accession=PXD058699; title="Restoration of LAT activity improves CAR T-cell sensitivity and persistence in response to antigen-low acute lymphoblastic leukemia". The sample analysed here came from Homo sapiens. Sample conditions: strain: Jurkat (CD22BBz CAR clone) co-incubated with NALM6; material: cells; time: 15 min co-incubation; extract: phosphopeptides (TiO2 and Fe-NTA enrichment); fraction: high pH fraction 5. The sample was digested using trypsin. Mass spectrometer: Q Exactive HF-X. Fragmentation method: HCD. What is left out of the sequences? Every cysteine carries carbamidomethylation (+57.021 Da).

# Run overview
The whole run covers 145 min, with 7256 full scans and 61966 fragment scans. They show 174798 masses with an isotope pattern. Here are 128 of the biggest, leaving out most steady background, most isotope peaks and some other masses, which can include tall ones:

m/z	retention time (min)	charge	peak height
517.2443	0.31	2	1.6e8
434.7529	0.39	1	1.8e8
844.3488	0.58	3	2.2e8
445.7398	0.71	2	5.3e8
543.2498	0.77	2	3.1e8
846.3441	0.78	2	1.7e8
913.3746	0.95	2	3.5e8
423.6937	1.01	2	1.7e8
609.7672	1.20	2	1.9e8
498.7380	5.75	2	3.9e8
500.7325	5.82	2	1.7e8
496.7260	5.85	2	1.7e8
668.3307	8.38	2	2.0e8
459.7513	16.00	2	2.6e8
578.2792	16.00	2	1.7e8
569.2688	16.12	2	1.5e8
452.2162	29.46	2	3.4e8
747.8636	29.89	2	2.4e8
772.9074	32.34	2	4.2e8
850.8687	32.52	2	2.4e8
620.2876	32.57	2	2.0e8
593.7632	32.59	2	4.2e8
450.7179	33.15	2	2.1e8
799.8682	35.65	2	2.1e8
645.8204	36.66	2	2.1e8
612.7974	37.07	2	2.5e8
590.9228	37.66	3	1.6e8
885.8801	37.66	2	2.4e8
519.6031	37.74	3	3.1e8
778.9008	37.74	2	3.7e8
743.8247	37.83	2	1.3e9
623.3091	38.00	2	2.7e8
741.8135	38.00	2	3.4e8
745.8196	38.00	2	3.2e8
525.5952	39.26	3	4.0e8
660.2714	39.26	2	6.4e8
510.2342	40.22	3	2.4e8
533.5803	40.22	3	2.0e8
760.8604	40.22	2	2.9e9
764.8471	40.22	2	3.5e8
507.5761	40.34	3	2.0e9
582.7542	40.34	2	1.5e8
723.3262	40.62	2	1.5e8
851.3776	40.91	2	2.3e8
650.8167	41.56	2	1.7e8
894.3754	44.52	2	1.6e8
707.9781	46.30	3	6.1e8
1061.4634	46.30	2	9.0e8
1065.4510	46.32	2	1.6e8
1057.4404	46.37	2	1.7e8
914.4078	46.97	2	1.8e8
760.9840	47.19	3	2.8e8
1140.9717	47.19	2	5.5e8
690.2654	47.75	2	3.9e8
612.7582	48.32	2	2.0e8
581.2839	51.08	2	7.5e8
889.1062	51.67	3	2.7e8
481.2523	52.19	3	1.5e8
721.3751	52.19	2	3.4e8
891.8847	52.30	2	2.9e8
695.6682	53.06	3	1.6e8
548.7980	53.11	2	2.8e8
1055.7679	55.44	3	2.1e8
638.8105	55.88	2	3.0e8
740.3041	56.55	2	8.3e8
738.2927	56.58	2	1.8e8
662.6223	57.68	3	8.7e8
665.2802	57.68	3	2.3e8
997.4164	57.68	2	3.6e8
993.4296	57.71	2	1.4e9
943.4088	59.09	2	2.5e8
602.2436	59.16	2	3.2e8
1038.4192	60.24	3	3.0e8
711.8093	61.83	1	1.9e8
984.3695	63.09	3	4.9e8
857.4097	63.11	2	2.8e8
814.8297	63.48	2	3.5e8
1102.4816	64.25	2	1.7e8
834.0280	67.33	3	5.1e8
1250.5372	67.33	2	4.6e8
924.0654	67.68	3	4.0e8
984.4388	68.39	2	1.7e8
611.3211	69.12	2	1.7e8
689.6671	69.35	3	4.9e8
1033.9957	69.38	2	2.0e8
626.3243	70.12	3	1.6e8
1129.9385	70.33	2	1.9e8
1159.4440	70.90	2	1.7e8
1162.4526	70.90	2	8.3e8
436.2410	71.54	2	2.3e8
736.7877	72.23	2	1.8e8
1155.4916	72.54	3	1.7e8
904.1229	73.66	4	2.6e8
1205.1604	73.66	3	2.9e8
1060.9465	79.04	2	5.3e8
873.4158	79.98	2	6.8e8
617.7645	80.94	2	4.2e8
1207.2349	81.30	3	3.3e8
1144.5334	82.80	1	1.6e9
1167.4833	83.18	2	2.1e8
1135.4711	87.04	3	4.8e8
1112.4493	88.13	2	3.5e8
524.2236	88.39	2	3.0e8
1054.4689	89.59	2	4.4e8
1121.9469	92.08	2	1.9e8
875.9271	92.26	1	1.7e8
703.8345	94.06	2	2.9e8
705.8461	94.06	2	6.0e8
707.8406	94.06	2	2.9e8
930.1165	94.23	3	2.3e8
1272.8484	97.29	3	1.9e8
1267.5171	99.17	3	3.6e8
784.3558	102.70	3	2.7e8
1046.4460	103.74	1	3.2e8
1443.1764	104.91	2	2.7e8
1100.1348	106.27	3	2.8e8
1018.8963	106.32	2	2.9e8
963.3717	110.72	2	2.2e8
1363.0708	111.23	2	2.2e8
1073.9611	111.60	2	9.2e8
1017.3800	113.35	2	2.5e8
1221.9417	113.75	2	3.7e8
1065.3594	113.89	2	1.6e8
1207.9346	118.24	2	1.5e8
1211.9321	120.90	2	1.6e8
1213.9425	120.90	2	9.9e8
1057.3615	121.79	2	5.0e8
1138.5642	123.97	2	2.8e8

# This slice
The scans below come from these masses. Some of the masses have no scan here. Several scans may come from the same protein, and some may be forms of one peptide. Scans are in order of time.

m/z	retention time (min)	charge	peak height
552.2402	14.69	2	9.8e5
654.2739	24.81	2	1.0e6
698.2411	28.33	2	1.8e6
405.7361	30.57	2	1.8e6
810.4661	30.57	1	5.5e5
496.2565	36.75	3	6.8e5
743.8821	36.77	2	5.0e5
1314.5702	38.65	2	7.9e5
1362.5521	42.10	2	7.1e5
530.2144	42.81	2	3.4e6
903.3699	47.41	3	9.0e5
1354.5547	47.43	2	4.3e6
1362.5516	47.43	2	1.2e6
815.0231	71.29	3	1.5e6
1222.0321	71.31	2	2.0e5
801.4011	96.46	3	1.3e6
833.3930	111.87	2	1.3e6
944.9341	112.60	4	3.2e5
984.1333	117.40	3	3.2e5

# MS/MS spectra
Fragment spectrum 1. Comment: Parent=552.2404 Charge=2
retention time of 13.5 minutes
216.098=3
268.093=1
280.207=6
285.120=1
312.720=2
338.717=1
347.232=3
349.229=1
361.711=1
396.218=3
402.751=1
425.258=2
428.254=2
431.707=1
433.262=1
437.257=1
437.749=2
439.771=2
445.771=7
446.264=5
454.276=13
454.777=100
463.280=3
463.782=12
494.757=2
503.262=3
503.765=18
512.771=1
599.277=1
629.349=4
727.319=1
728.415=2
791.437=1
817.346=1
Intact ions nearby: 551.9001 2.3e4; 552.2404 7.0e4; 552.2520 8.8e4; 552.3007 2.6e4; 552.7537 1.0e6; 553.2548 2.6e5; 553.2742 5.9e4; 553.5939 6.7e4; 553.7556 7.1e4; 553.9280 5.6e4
Candidates: {"SGAASMPSS[Phospho]PK[Label:2H(4)]": "unlikely, 25%", "SGAASMPS[Phospho]SPK[Label:2H(4)]": "unlikely, 10%"}
Protein: Pleckstrin homology-like domain family B member 2 (PHLDB2, Q86SQ0), if the peptide is right
What each peak is (best match):
599.277,y5
817.346,y7
216.098,b3
503.262,precursor-H3PO4 2+

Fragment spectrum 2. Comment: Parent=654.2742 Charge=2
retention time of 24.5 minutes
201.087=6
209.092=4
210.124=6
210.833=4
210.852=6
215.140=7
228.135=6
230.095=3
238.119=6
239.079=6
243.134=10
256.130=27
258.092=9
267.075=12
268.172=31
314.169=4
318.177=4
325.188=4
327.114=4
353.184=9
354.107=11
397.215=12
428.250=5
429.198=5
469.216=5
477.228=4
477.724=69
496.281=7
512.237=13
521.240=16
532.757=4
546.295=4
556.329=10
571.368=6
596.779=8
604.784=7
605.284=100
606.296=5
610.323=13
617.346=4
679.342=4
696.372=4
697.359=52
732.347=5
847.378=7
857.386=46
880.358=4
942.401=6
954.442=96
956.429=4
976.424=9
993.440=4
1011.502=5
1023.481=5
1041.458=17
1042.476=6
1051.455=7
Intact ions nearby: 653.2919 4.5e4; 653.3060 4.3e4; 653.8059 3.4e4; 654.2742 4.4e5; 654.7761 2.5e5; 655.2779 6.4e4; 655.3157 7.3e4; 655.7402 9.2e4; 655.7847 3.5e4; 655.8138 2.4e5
Candidates: {"EAMEDGEIDGNK": "likely, 75%"}
Protein: Nucleolin (NCL, P19338), if the peptide is right
What each peak is:
318.177,y3
546.295,y5
732.347,y7
847.378,y8
976.424,y9
201.087,b2

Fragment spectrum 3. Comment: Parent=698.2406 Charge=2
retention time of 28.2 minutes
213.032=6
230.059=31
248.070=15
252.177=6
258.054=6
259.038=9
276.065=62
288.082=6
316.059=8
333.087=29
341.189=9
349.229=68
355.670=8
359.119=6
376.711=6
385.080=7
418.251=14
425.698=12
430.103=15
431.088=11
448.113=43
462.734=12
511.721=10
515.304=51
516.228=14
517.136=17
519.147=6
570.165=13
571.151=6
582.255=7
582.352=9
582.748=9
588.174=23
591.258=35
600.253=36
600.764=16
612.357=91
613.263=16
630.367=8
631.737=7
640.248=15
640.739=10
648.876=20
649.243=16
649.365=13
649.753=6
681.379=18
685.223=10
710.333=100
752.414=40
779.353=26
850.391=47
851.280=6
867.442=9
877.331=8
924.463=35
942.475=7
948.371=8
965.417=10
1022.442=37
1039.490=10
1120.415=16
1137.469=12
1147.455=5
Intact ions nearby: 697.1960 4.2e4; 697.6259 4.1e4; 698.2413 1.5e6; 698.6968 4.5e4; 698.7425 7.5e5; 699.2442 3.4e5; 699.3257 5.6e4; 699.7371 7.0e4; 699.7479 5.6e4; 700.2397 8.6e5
Candidates: {"CDGDAS[Phospho]PPS[Phospho]PAR[Label:13C(6)]": "confident, 99%"}
Protein: Histone RNA hairpin-binding protein (SLBP, Q14493)
What each peak is:
252.177,y2
349.229,y3
516.228,y4
710.333,y6
355.670,y6 2+
877.331,y7
948.371,y8
1120.415,y10
276.065,b2
333.087,b3
448.113,b4
519.147,b5
418.251,y4-H3PO4
515.304,y5-H3PO4
612.357,y6-H3PO4
779.353,y7-H3PO4
850.391,y8-H3PO4
425.698,y8-H3PO4 2+
965.417,y9-H3PO4
1022.442,y10-H3PO4
511.721,y10-H3PO4 2+
1137.469,y11-H3PO4
258.054,b2-H2O
430.103,b4-H2O
588.174,b6-H3PO4
685.223,b7-H3PO4
248.070,a2
288.082,internal DGD
359.119,internal DGDA

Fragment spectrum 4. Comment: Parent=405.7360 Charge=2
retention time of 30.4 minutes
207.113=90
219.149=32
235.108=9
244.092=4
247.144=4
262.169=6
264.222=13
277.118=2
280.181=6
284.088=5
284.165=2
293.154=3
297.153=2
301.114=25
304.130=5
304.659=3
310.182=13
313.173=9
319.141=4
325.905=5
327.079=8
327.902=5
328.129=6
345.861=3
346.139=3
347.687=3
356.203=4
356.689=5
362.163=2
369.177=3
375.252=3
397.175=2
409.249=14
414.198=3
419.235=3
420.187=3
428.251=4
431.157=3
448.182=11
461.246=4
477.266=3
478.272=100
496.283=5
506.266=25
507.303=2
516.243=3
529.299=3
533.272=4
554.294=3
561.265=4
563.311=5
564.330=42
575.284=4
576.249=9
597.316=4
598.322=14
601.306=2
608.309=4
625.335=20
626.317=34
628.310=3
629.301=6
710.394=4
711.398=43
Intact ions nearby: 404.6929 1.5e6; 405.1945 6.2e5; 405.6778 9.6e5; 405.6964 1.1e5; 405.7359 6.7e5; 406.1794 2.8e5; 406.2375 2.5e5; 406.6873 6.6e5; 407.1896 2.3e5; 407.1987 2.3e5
Candidates: {"VFGNEIK[Label:2H(4)]": "probable, 95%"}
Protein: Nucleolin (NCL, P19338)
What each peak is:
264.222,y2
507.303,y4
564.330,y5
711.398,y6
356.203,y6 2+
247.144,b2
375.252,y3-H2O
347.687,y6-NH3 2+
219.149,a2
301.114,internal GNE
319.141,internal FGN
414.198,internal GNEI
448.182,internal FGNE

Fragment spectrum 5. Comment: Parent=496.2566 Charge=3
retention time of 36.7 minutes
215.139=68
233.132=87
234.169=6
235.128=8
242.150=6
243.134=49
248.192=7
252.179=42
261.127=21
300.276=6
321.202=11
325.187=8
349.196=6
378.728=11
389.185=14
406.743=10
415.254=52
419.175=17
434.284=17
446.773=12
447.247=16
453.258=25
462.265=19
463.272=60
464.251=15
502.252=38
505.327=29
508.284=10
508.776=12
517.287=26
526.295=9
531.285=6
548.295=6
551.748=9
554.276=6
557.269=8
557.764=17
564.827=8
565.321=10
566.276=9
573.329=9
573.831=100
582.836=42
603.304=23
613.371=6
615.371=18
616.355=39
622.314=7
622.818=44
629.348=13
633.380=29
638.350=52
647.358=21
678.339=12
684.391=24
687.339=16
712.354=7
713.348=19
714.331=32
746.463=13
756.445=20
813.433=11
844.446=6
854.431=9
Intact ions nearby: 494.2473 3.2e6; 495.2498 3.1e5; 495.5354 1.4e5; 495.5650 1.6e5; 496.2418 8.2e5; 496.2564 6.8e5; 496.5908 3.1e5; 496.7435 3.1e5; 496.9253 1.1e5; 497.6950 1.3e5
Candidates: {"LELQGPR[Label:13C(6)]GS[Phospho]PNAR[Label:13C(6)]": "confident, 99%"}
Protein: Nucleolin (NCL, P19338)
What each peak is:
252.179,y2
463.272,y4
502.252,y9 2+
566.276,y10 2+
622.818,y11 2+
687.339,y12 2+
243.134,b2
638.350,b6
349.196,y3-NH3
453.258,y9-H3PO4 2+
517.287,y10-H3PO4 2+
557.269,y10-H2O 2+
557.764,y10-NH3 2+
573.831,y11-H3PO4 2+
678.339,y12-H2O 2+
215.139,a2
242.150,internal LQ

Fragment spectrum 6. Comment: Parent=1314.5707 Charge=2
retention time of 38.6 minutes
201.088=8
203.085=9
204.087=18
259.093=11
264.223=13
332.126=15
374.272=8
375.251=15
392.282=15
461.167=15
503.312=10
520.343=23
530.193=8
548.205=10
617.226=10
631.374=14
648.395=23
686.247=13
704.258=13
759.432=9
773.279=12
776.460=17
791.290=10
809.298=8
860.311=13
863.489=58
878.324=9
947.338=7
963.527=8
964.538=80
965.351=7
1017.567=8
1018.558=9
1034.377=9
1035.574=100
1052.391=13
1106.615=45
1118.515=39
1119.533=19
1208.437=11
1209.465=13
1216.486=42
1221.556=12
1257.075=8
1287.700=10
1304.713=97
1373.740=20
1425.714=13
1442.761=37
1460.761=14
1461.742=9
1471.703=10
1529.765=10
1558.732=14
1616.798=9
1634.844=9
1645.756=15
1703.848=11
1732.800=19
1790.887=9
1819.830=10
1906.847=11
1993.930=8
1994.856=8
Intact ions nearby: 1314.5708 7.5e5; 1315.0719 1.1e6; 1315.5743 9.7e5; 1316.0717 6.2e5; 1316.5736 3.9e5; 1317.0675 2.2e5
Candidates: {"MAEESSSSSSSSS[Phospho]PTAATSQQQQLK[Label:2H(4)]": "confident, 98%"}
Protein: Cullin-4B (CUL4B, Q13620)
What each peak is:
264.223,y2
392.282,y3
520.343,y4
648.395,y5
776.460,y6
863.489,y7
964.538,y8
1035.574,y9
1106.615,y10
1304.713,y12
1471.703,y13
1558.732,y14
1645.756,y15
1732.800,y16
1819.830,y17
1906.847,y18
1993.930,y19
203.085,b2
332.126,b3
461.167,b4
548.205,b5
809.298,b8
374.272,y3-H2O
375.251,y3-NH3
503.312,y4-NH3
631.374,y5-NH3
759.432,y6-NH3
1017.567,y9-H2O
1018.558,y9-NH3
1287.700,y12-NH3
1373.740,y13-H3PO4
1460.761,y14-H3PO4
1634.844,y16-H3PO4
530.193,b5-H2O
617.226,b6-H2O
704.258,b7-H2O
791.290,b8-H2O
878.324,b9-H2O
965.351,b10-H2O
1052.391,b11-H2O
201.088,internal AE
259.093,internal EE

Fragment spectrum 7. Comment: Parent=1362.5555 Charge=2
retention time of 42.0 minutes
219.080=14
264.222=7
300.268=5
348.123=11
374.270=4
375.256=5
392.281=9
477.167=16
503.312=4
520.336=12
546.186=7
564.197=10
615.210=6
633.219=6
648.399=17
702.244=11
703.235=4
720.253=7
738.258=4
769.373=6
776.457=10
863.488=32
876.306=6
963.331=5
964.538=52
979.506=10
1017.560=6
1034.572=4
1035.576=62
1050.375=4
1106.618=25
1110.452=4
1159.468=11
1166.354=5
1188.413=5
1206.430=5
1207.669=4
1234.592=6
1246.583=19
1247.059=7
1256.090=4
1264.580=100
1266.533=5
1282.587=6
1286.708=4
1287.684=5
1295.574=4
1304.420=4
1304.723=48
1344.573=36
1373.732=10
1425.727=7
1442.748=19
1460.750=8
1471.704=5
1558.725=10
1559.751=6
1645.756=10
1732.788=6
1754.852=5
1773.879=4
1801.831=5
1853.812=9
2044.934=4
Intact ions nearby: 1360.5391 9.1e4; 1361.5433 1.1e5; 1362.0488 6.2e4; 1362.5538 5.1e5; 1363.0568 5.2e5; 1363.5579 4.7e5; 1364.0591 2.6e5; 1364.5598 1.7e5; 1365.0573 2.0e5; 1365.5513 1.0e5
Against scan 6, this peptide measures about 95.97 Da heavier. The peaks in common include that scan's y8, y9, y10, y12, y13, y14, y15 and y16.
Candidates: {"M[Oxidation]AEESSSSS[Phospho]SSSS[Phospho]PTAATSQQQQLK[Label:2H(4)]": "possible, 50%", "M[Oxidation]AEESSSS[Phospho]SSSSS[Phospho]PTAATSQQQQLK[Label:2H(4)]": "unlikely, 15%", "M[Oxidation]AEESSSSSS[Phospho]SSS[Phospho]PTAATSQQQQLK[Label:2H(4)]": "unlikely, 15%", "M[Oxidation]AEESSSSSSS[Phospho]SS[Phospho]PTAATSQQQQLK[Label:2H(4)]": "unlikely, 5%"}
Protein: Cullin-4B (CUL4B, Q13620)
What each peak is (best match):
264.222,y2
392.281,y3
520.336,y4
648.399,y5
776.457,y6
863.488,y7
964.538,y8
1035.576,y9
1106.618,y10
1207.669,y11
1304.723,y12
1471.704,y13
1558.725,y14
1645.756,y15
1732.788,y16
219.080,b2
348.123,b3
477.167,b4
564.197,b5
738.258,b7
1166.354,b11
374.270,y3-H2O
375.256,y3-NH3
503.312,y4-NH3
1017.560,y9-H2O
1286.708,y12-H2O
1287.684,y12-NH3
1373.732,y13-H3PO4
1460.750,y14-H3PO4
1801.831,y17-H3PO4
546.186,b5-H2O
633.219,b6-H2O
720.253,b7-H2O

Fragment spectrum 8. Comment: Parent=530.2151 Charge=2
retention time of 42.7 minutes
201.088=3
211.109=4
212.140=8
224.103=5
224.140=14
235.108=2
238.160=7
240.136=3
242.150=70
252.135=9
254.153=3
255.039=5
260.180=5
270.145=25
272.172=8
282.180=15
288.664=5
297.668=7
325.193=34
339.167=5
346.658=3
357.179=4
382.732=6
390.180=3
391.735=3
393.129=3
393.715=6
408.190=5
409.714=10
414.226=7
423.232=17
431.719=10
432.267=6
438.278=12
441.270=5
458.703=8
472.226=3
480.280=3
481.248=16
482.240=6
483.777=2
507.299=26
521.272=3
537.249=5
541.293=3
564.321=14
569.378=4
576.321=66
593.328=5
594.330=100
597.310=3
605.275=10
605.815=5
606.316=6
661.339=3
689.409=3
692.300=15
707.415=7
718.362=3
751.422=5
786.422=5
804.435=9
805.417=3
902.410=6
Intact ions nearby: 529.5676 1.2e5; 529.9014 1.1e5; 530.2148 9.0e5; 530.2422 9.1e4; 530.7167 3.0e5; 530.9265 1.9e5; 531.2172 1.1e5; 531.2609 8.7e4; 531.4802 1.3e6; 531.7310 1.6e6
Candidates: {"S[Phospho]SISS[Phospho]ISGR[Label:13C(6)]": "possible, 55%", "SS[Phospho]ISS[Phospho]ISGR[Label:13C(6)]": "possible, 40%"}
Protein: Pleckstrin homology-like domain family B member 2 (PHLDB2, Q86SQ0)
What each peak is (best match):
238.160,y2
325.193,y3
438.278,y4
605.275,y5
346.658,y6 2+
255.039,b2
507.299,y5-H3PO4
254.153,y5-H3PO4 2+
594.330,y6-H3PO4
297.668,y6-H3PO4 2+
707.415,y7-H3PO4
270.145,b3-H3PO4
357.179,b4-H3PO4

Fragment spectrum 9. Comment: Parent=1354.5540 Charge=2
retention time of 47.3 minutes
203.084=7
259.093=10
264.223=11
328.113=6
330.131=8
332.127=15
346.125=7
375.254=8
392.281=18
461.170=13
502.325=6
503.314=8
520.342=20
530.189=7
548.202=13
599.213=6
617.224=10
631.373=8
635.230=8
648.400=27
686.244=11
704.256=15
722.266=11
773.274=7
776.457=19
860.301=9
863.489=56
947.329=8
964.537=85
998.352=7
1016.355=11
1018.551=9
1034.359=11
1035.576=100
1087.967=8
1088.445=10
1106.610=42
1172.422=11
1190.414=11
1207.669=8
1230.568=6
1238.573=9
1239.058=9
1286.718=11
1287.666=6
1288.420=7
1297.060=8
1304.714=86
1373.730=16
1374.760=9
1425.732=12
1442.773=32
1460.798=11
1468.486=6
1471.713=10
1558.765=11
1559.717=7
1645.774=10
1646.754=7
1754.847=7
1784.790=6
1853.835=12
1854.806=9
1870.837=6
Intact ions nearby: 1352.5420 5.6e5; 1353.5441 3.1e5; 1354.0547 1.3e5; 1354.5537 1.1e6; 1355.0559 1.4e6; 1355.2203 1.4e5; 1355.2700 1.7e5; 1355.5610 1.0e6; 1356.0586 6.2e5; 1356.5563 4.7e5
Candidates: {"MAEESSSS[Phospho]SSSSS[Phospho]PTAATSQQQQLK[Label:2H(4)]": "unlikely, 35%", "MAEESSSSS[Phospho]SSSS[Phospho]PTAATSQQQQLK[Label:2H(4)]": "unlikely, 30%", "MAEESSSSSS[Phospho]SSS[Phospho]PTAATSQQQQLK[Label:2H(4)]": "unlikely, 20%", "MAEESSS[Phospho]SSSSSS[Phospho]PTAATSQQQQLK[Label:2H(4)]": "unlikely, 5%"}
Protein: Cullin-4B (CUL4B, Q13620)
What each peak is (best match):
264.223,y2
392.281,y3
520.342,y4
648.400,y5
776.457,y6
863.489,y7
964.537,y8
1035.576,y9
1106.610,y10
1207.669,y11
1304.714,y12
1471.713,y13
1645.774,y15
203.084,b2
332.127,b3
461.170,b4
548.202,b5
635.230,b6
722.266,b7
375.254,y3-NH3
503.314,y4-NH3
631.373,y5-NH3
1018.551,y9-NH3
1373.730,y13-H3PO4
530.189,b5-H2O
617.224,b6-H2O
704.256,b7-H2O
259.093,internal EE
328.113,internal EES-H2O
330.131,internal AEE
346.125,internal EES

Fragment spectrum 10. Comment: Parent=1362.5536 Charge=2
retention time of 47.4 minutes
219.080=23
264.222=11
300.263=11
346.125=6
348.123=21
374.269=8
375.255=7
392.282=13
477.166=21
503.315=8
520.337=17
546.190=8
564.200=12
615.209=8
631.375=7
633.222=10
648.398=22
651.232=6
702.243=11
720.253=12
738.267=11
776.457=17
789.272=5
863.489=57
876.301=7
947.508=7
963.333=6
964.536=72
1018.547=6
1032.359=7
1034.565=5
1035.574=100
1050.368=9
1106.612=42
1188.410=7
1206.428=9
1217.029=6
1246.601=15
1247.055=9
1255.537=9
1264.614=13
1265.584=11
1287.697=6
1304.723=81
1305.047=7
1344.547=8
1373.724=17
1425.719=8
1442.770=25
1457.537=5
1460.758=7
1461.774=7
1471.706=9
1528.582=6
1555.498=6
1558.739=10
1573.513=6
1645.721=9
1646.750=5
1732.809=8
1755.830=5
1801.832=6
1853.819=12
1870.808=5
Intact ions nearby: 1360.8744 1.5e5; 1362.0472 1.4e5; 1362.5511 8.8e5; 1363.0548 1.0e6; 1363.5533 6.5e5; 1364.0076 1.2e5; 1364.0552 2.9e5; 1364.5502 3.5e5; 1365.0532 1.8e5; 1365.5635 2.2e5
Compared with scan 6, this peptide measures about 95.97 Da heavier. Shared peaks include scan 6's y7, y8, y9, y10, y12, y13, y14 and y16.
Candidates: {"M[Oxidation]AEESSSSS[Phospho]SSSS[Phospho]PTAATSQQQQLK[Label:2H(4)]": "possible, 60%", "M[Oxidation]AEESSSS[Phospho]SSSSS[Phospho]PTAATSQQQQLK[Label:2H(4)]": "unlikely, 15%", "M[Oxidation]AEESSSSSS[Phospho]SSS[Phospho]PTAATSQQQQLK[Label:2H(4)]": "unlikely, 10%", "M[Oxidation]AEESSSSSSS[Phospho]SS[Phospho]PTAATSQQQQLK[Label:2H(4)]": "unlikely, 5%"}
Protein: Cullin-4B (CUL4B, Q13620)
What each peak is (best match):
264.222,y2
392.282,y3
520.337,y4
648.398,y5
776.457,y6
863.489,y7
964.536,y8
1035.574,y9
1106.612,y10
1304.723,y12
1471.706,y13
1558.739,y14
1732.809,y16
219.080,b2
348.123,b3
477.166,b4
564.200,b5
651.232,b6
738.267,b7
374.269,y3-H2O
375.255,y3-NH3
503.315,y4-NH3
631.375,y5-NH3
947.508,y8-NH3
1018.547,y9-NH3
1287.697,y12-NH3
1373.724,y13-H3PO4
1460.758,y14-H3PO4
1801.832,y17-H3PO4
546.190,b5-H2O
633.222,b6-H2O
720.253,b7-H2O
346.125,internal EES

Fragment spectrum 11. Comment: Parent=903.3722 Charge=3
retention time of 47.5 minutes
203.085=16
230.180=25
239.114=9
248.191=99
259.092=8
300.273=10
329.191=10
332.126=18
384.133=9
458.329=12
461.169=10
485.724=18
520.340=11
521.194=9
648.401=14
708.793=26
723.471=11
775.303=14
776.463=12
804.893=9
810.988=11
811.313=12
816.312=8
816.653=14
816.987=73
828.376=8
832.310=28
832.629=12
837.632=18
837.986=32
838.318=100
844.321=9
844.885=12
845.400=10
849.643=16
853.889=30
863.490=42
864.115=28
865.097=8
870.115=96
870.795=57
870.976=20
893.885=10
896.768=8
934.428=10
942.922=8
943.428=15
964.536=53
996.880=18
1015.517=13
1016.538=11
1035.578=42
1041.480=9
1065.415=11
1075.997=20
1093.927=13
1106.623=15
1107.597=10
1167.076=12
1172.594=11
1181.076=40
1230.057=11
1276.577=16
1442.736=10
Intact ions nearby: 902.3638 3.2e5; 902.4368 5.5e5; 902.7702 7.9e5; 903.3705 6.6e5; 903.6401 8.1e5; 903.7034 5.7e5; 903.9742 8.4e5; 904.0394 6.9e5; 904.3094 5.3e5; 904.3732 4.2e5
Candidates: {"MAEESSSSSSSS[Phospho]S[Phospho]PTAATSQQQQLK[Label:2H(4)]": "unlikely, 10%", "MAEESS[Phospho]SSSSSSS[Phospho]PTAATSQQQQLK[Label:2H(4)]": "unlikely, 5%", "MAEESSS[Phospho]SSSSSS[Phospho]PTAATSQQQQLK[Label:2H(4)]": "unlikely, 5%", "MAEES[Phospho]SSSSSSSS[Phospho]PTAATSQQQQLK[Label:2H(4)]": "unlikely, 5%"}
Protein: Cullin-4B (CUL4B, Q13620), if the peptide is right
What each peak is (best match):
520.340,y4
648.401,y5
776.463,y6
863.490,y7
964.536,y8
1035.578,y9
1106.623,y10
203.085,b2
332.126,b3
461.169,b4

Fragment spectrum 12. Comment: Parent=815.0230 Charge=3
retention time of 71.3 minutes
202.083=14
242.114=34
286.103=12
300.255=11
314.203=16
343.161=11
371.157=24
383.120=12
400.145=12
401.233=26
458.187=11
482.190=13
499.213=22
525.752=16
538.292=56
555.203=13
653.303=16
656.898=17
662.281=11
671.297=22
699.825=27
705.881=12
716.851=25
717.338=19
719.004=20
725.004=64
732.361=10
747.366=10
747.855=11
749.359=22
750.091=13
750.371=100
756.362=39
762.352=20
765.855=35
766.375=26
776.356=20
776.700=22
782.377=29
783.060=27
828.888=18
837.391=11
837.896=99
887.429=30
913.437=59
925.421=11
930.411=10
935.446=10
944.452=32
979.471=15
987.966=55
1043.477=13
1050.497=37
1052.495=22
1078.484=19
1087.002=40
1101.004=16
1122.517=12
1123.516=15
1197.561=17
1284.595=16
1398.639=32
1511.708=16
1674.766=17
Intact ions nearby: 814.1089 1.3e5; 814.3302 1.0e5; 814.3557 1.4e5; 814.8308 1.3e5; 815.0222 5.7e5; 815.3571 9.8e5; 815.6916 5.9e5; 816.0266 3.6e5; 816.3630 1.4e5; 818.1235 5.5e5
Candidates: {"TAS[Phospho]ESNVYLNSFHYPDHSYK[Label:2H(4)]": "probable, 95%"}
Protein: Pleckstrin homology-like domain family B member 2 (PHLDB2, Q86SQ0)
What each peak is:
314.203,y2
401.233,y3
538.292,y4
750.371,y6
913.437,y7
1050.497,y8
525.752,y8 2+
1197.561,y9
1284.595,y10
1398.639,y11
699.825,y11 2+
1511.708,y12
756.362,y12 2+
837.896,y13 2+
887.429,y14 2+
944.452,y15 2+
987.966,y16 2+
1052.495,y17 2+
732.361,y6-H2O
747.366,y12-H2O 2+
747.855,y12-NH3 2+
828.888,y13-H2O 2+
935.446,y15-H2O 2+
1043.477,y17-H2O 2+
1087.002,y18-H3PO4 2+
1122.517,y19-H3PO4 2+
242.114,b3-H3PO4
371.157,b4-H3PO4
458.187,b5-H3PO4
671.297,b7-H3PO4
202.083,internal SN

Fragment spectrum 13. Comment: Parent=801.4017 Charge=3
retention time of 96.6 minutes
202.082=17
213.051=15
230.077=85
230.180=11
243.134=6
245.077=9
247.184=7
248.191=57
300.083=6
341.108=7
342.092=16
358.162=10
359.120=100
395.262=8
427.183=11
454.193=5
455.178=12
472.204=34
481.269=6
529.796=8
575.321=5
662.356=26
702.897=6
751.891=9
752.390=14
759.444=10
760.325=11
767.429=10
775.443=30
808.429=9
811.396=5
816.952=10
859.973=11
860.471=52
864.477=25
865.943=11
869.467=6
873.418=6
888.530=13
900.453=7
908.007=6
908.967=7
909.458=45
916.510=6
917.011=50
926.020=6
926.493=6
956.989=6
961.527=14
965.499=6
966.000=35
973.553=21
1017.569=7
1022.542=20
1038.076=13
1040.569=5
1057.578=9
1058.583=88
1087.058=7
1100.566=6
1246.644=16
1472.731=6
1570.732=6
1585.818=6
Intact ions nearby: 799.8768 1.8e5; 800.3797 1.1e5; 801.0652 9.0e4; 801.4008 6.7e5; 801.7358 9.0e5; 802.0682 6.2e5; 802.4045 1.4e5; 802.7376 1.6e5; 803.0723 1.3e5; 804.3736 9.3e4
Candidates: {"NDELLSDLT[Phospho]R[Label:13C(6)]TPPPPSSTFPK[Label:2H(4)]": "likely, 75%", "NDELLSDLTR[Label:13C(6)]T[Phospho]PPPPSSTFPK[Label:2H(4)]": "unlikely, 25%"}
Protein: Pleckstrin homology-like domain family B member 2 (PHLDB2, Q86SQ0)
What each peak is (best match):
248.191,y2
395.262,y3
767.429,y7
864.477,y8
961.527,y9
481.269,y9 2+
1058.583,y10
529.796,y10 2+
751.891,y13 2+
808.429,y14 2+
865.943,y15 2+
909.458,y16 2+
966.000,y17 2+
1022.542,y18 2+
1087.058,y19 2+
230.077,b2
359.120,b3
472.204,b4
230.180,y2-H2O
1040.569,y10-H2O
702.897,y13-H3PO4 2+
759.444,y14-H3PO4 2+
816.952,y15-H3PO4 2+
860.471,y16-H3PO4 2+
900.453,y16-H2O 2+
917.011,y17-H3PO4 2+
956.989,y17-H2O 2+
973.553,y18-H3PO4 2+
1038.076,y19-H3PO4 2+
213.051,b2-NH3
341.108,b3-H2O
342.092,b3-NH3
454.193,b4-H2O
455.178,b4-NH3
1246.644,b11-H3PO4
202.082,a2
243.134,internal EL
245.077,internal DE
358.162,internal DEL
752.390,y13 2+ M+1

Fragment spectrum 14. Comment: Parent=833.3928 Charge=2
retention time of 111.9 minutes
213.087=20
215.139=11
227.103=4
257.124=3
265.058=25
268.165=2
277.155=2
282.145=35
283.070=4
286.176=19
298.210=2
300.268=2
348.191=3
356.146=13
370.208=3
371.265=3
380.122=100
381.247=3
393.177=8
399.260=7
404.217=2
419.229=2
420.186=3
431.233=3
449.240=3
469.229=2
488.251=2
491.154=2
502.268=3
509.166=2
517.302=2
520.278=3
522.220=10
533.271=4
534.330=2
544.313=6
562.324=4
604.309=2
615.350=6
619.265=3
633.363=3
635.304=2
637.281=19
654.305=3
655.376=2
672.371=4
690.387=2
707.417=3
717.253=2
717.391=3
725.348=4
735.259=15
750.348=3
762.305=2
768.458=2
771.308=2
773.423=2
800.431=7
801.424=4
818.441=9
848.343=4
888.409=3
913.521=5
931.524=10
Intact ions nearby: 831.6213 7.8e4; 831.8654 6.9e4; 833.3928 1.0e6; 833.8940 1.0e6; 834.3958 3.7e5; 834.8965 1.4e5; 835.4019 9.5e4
Candidates: {"TLALYAGQLPEEPS[Phospho]P": "confident, 99%"}
Protein: Tyrosine-protein phosphatase non-receptor type 7 (PTPN7, P35236)
What each peak is:
283.070,y2
380.122,y3
509.166,y4
735.259,y6
848.343,y7
215.139,b2
286.176,b3
399.260,b4
562.324,b5
633.363,b6
690.387,b7
818.441,b8
931.524,b9
265.058,y2-H2O
282.145,y3-H3PO4
491.154,y4-H2O
637.281,y6-H3PO4
717.253,y6-H2O
268.165,b3-H2O
381.247,b4-H2O
544.313,b5-H2O
615.350,b6-H2O
672.371,b7-H2O
800.431,b8-H2O
913.521,b9-H2O
371.265,a4
534.330,a5
227.103,internal PE
257.124,internal AGQ
277.155,internal LY
298.210,internal LAL
348.191,internal ALY
356.146,internal PEE
370.208,internal AGQL
419.229,internal ALYA
420.186,internal YAGQ
469.229,internal LPEE

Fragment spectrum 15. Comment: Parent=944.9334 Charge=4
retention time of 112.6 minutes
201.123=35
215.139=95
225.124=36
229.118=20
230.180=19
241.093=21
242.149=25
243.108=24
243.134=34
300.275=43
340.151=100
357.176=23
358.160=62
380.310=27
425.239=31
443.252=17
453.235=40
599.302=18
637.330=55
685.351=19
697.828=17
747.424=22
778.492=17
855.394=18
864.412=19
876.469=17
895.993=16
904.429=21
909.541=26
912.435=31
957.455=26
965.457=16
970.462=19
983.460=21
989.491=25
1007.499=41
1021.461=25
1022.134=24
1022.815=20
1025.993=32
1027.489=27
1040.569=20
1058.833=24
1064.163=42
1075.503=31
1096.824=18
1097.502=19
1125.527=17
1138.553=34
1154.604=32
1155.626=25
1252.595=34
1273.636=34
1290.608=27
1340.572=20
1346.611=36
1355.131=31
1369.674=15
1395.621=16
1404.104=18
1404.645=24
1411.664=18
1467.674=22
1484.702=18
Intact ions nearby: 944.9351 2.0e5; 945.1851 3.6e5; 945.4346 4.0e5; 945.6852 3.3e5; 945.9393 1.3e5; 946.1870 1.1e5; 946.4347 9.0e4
Candidates: {"ELDLQNGSLEEDSVVHSVENDSQNMMESLS[Phospho]PK[Label:2H(4)]K[Label:2H(4)]": "likely, 80%", "ELDLQNGSLEEDSVVHSVENDSQNMMES[Phospho]LSPK[Label:2H(4)]K[Label:2H(4)]": "unlikely, 15%"}
Protein: Pleckstrin homology-like domain family B member 2 (PHLDB2, Q86SQ0)
What each peak is (best match):
380.310,y3
747.424,y6
876.469,y7
1007.499,y8
1138.553,y9
1252.595,y10
1467.674,y12
1404.104,y24 2+
1022.134,y27 3+
243.134,b2
358.160,b3
599.302,b5
778.492,y7-H3PO4
909.541,y8-H3PO4
989.491,y8-H2O
1040.569,y9-H3PO4
1154.604,y10-H3PO4
685.351,y12-H3PO4 2+
864.412,y15-H3PO4 2+
957.455,y17-H3PO4 2+
1025.993,y18-H3PO4 2+
1290.608,y23-H3PO4 2+
1355.131,y24-H3PO4 2+
1395.621,y24-NH3 2+
1411.664,y25-H3PO4 2+
225.124,b2-H2O
340.151,b3-H2O
453.235,b4-H2O
215.139,a2
201.123,internal SL
229.118,internal LD
230.180,internal PK[Label:2H(4)]
242.149,internal LQ
243.108,internal QN
357.176,internal DLQ

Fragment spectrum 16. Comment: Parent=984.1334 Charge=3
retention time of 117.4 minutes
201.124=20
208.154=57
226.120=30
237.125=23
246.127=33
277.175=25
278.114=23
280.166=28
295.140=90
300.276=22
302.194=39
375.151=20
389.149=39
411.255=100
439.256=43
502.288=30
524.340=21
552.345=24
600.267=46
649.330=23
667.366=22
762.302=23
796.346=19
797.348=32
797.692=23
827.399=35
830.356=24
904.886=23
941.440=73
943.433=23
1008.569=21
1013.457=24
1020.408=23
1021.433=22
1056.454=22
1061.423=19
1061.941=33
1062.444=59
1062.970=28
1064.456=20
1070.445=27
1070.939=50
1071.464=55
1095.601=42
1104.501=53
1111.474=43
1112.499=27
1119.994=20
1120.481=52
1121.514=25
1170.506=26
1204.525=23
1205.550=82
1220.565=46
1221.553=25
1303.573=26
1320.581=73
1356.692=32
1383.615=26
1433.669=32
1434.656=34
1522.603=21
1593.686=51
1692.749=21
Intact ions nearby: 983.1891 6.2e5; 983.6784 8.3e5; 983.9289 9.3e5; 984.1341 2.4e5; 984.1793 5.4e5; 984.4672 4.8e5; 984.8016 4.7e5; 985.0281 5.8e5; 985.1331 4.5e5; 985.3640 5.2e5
Candidates: {"DLPHSVIDNDNYLNFSSLS[Phospho]SGALPYK[Label:2H(4)]": "possible, 40%", "DLPHSVIDNDNYLNFSS[Phospho]LSSGALPYK[Label:2H(4)]": "unlikely, 25%", "DLPHSVIDNDNYLNFSSLSS[Phospho]GALPYK[Label:2H(4)]": "unlikely, 20%"}
Protein: Pleckstrin homology-like domain family B member 2 (PHLDB2, Q86SQ0)
What each peak is (best match):
411.255,y3
524.340,y4
649.330,b6
1220.565,b11
1383.615,b12
1008.569,y10-H3PO4
1095.601,y11-H3PO4
201.124,a2

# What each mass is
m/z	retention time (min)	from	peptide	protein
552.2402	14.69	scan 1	SGAASMPSS[Phospho]PK[Label:2H(4)] (only a guess)	PHLDB2, if the peptide is right
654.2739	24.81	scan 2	EAMEDGEIDGNK (uncertain)	NCL, if the peptide is right
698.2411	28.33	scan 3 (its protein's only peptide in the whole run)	CDGDAS[Phospho]PPS[Phospho]PAR[Label:13C(6)]	SLBP (rests on one peptide)
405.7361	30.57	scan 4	VFGNEIK[Label:2H(4)]	NCL
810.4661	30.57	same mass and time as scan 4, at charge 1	VFGNEIK[Label:2H(4)]	NCL
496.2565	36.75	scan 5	LELQGPR[Label:13C(6)]GS[Phospho]PNAR[Label:13C(6)]	NCL
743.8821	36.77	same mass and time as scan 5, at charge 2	LELQGPR[Label:13C(6)]GS[Phospho]PNAR[Label:13C(6)]	NCL
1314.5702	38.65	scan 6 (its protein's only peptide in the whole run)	MAEESSSSSSSSS[Phospho]PTAATSQQQQLK[Label:2H(4)]	CUL4B (rests on one peptide)
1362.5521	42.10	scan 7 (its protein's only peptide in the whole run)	M[Oxidation]AEESSSSS[Phospho]SSSS[Phospho]PTAATSQQQQLK[Label:2H(4)] (site uncertain)	CUL4B (rests on one peptide)
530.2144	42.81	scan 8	S[Phospho]SISS[Phospho]ISGR[Label:13C(6)] (site uncertain)	PHLDB2
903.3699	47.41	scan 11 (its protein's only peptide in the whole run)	MAEESSSSSSSS[Phospho]S[Phospho]PTAATSQQQQLK[Label:2H(4)] (only a guess)	CUL4B, if the peptide is right (rests on one peptide)
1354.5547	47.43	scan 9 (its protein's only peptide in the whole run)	MAEESSSS[Phospho]SSSSS[Phospho]PTAATSQQQQLK[Label:2H(4)] (site uncertain)	CUL4B (rests on one peptide)
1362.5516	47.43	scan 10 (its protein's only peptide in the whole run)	M[Oxidation]AEESSSSS[Phospho]SSSS[Phospho]PTAATSQQQQLK[Label:2H(4)] (site uncertain)	CUL4B (rests on one peptide)
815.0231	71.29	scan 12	TAS[Phospho]ESNVYLNSFHYPDHSYK[Label:2H(4)]	PHLDB2
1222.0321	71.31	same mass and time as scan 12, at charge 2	TAS[Phospho]ESNVYLNSFHYPDHSYK[Label:2H(4)]	PHLDB2
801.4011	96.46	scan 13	NDELLSDLT[Phospho]R[Label:13C(6)]TPPPPSSTFPK[Label:2H(4)] (site uncertain)	PHLDB2
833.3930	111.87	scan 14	TLALYAGQLPEEPS[Phospho]P	PTPN7
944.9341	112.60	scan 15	ELDLQNGSLEEDSVVHSVENDSQNMMESLS[Phospho]PK[Label:2H(4)]K[Label:2H(4)] (site uncertain)	PHLDB2
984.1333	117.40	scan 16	DLPHSVIDNDNYLNFSSLS[Phospho]SGALPYK[Label:2H(4)] (site uncertain)	PHLDB2

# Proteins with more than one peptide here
- Scans 4 and 5: 2 peptides of Nucleolin (NCL, P19338). These scans cover residues 371-377 and 555-567 of its 710 residues. Scan 2 may belong here too.
- Scans 8, 12, 13, 15 and 16: 5 peptides of Pleckstrin homology-like domain family B member 2 (PHLDB2, Q86SQ0). These scans cover residues 10-42, 290-315, 414-422, 540-560 and 978-997 of its 1253 residues. Scan 1 may belong here too.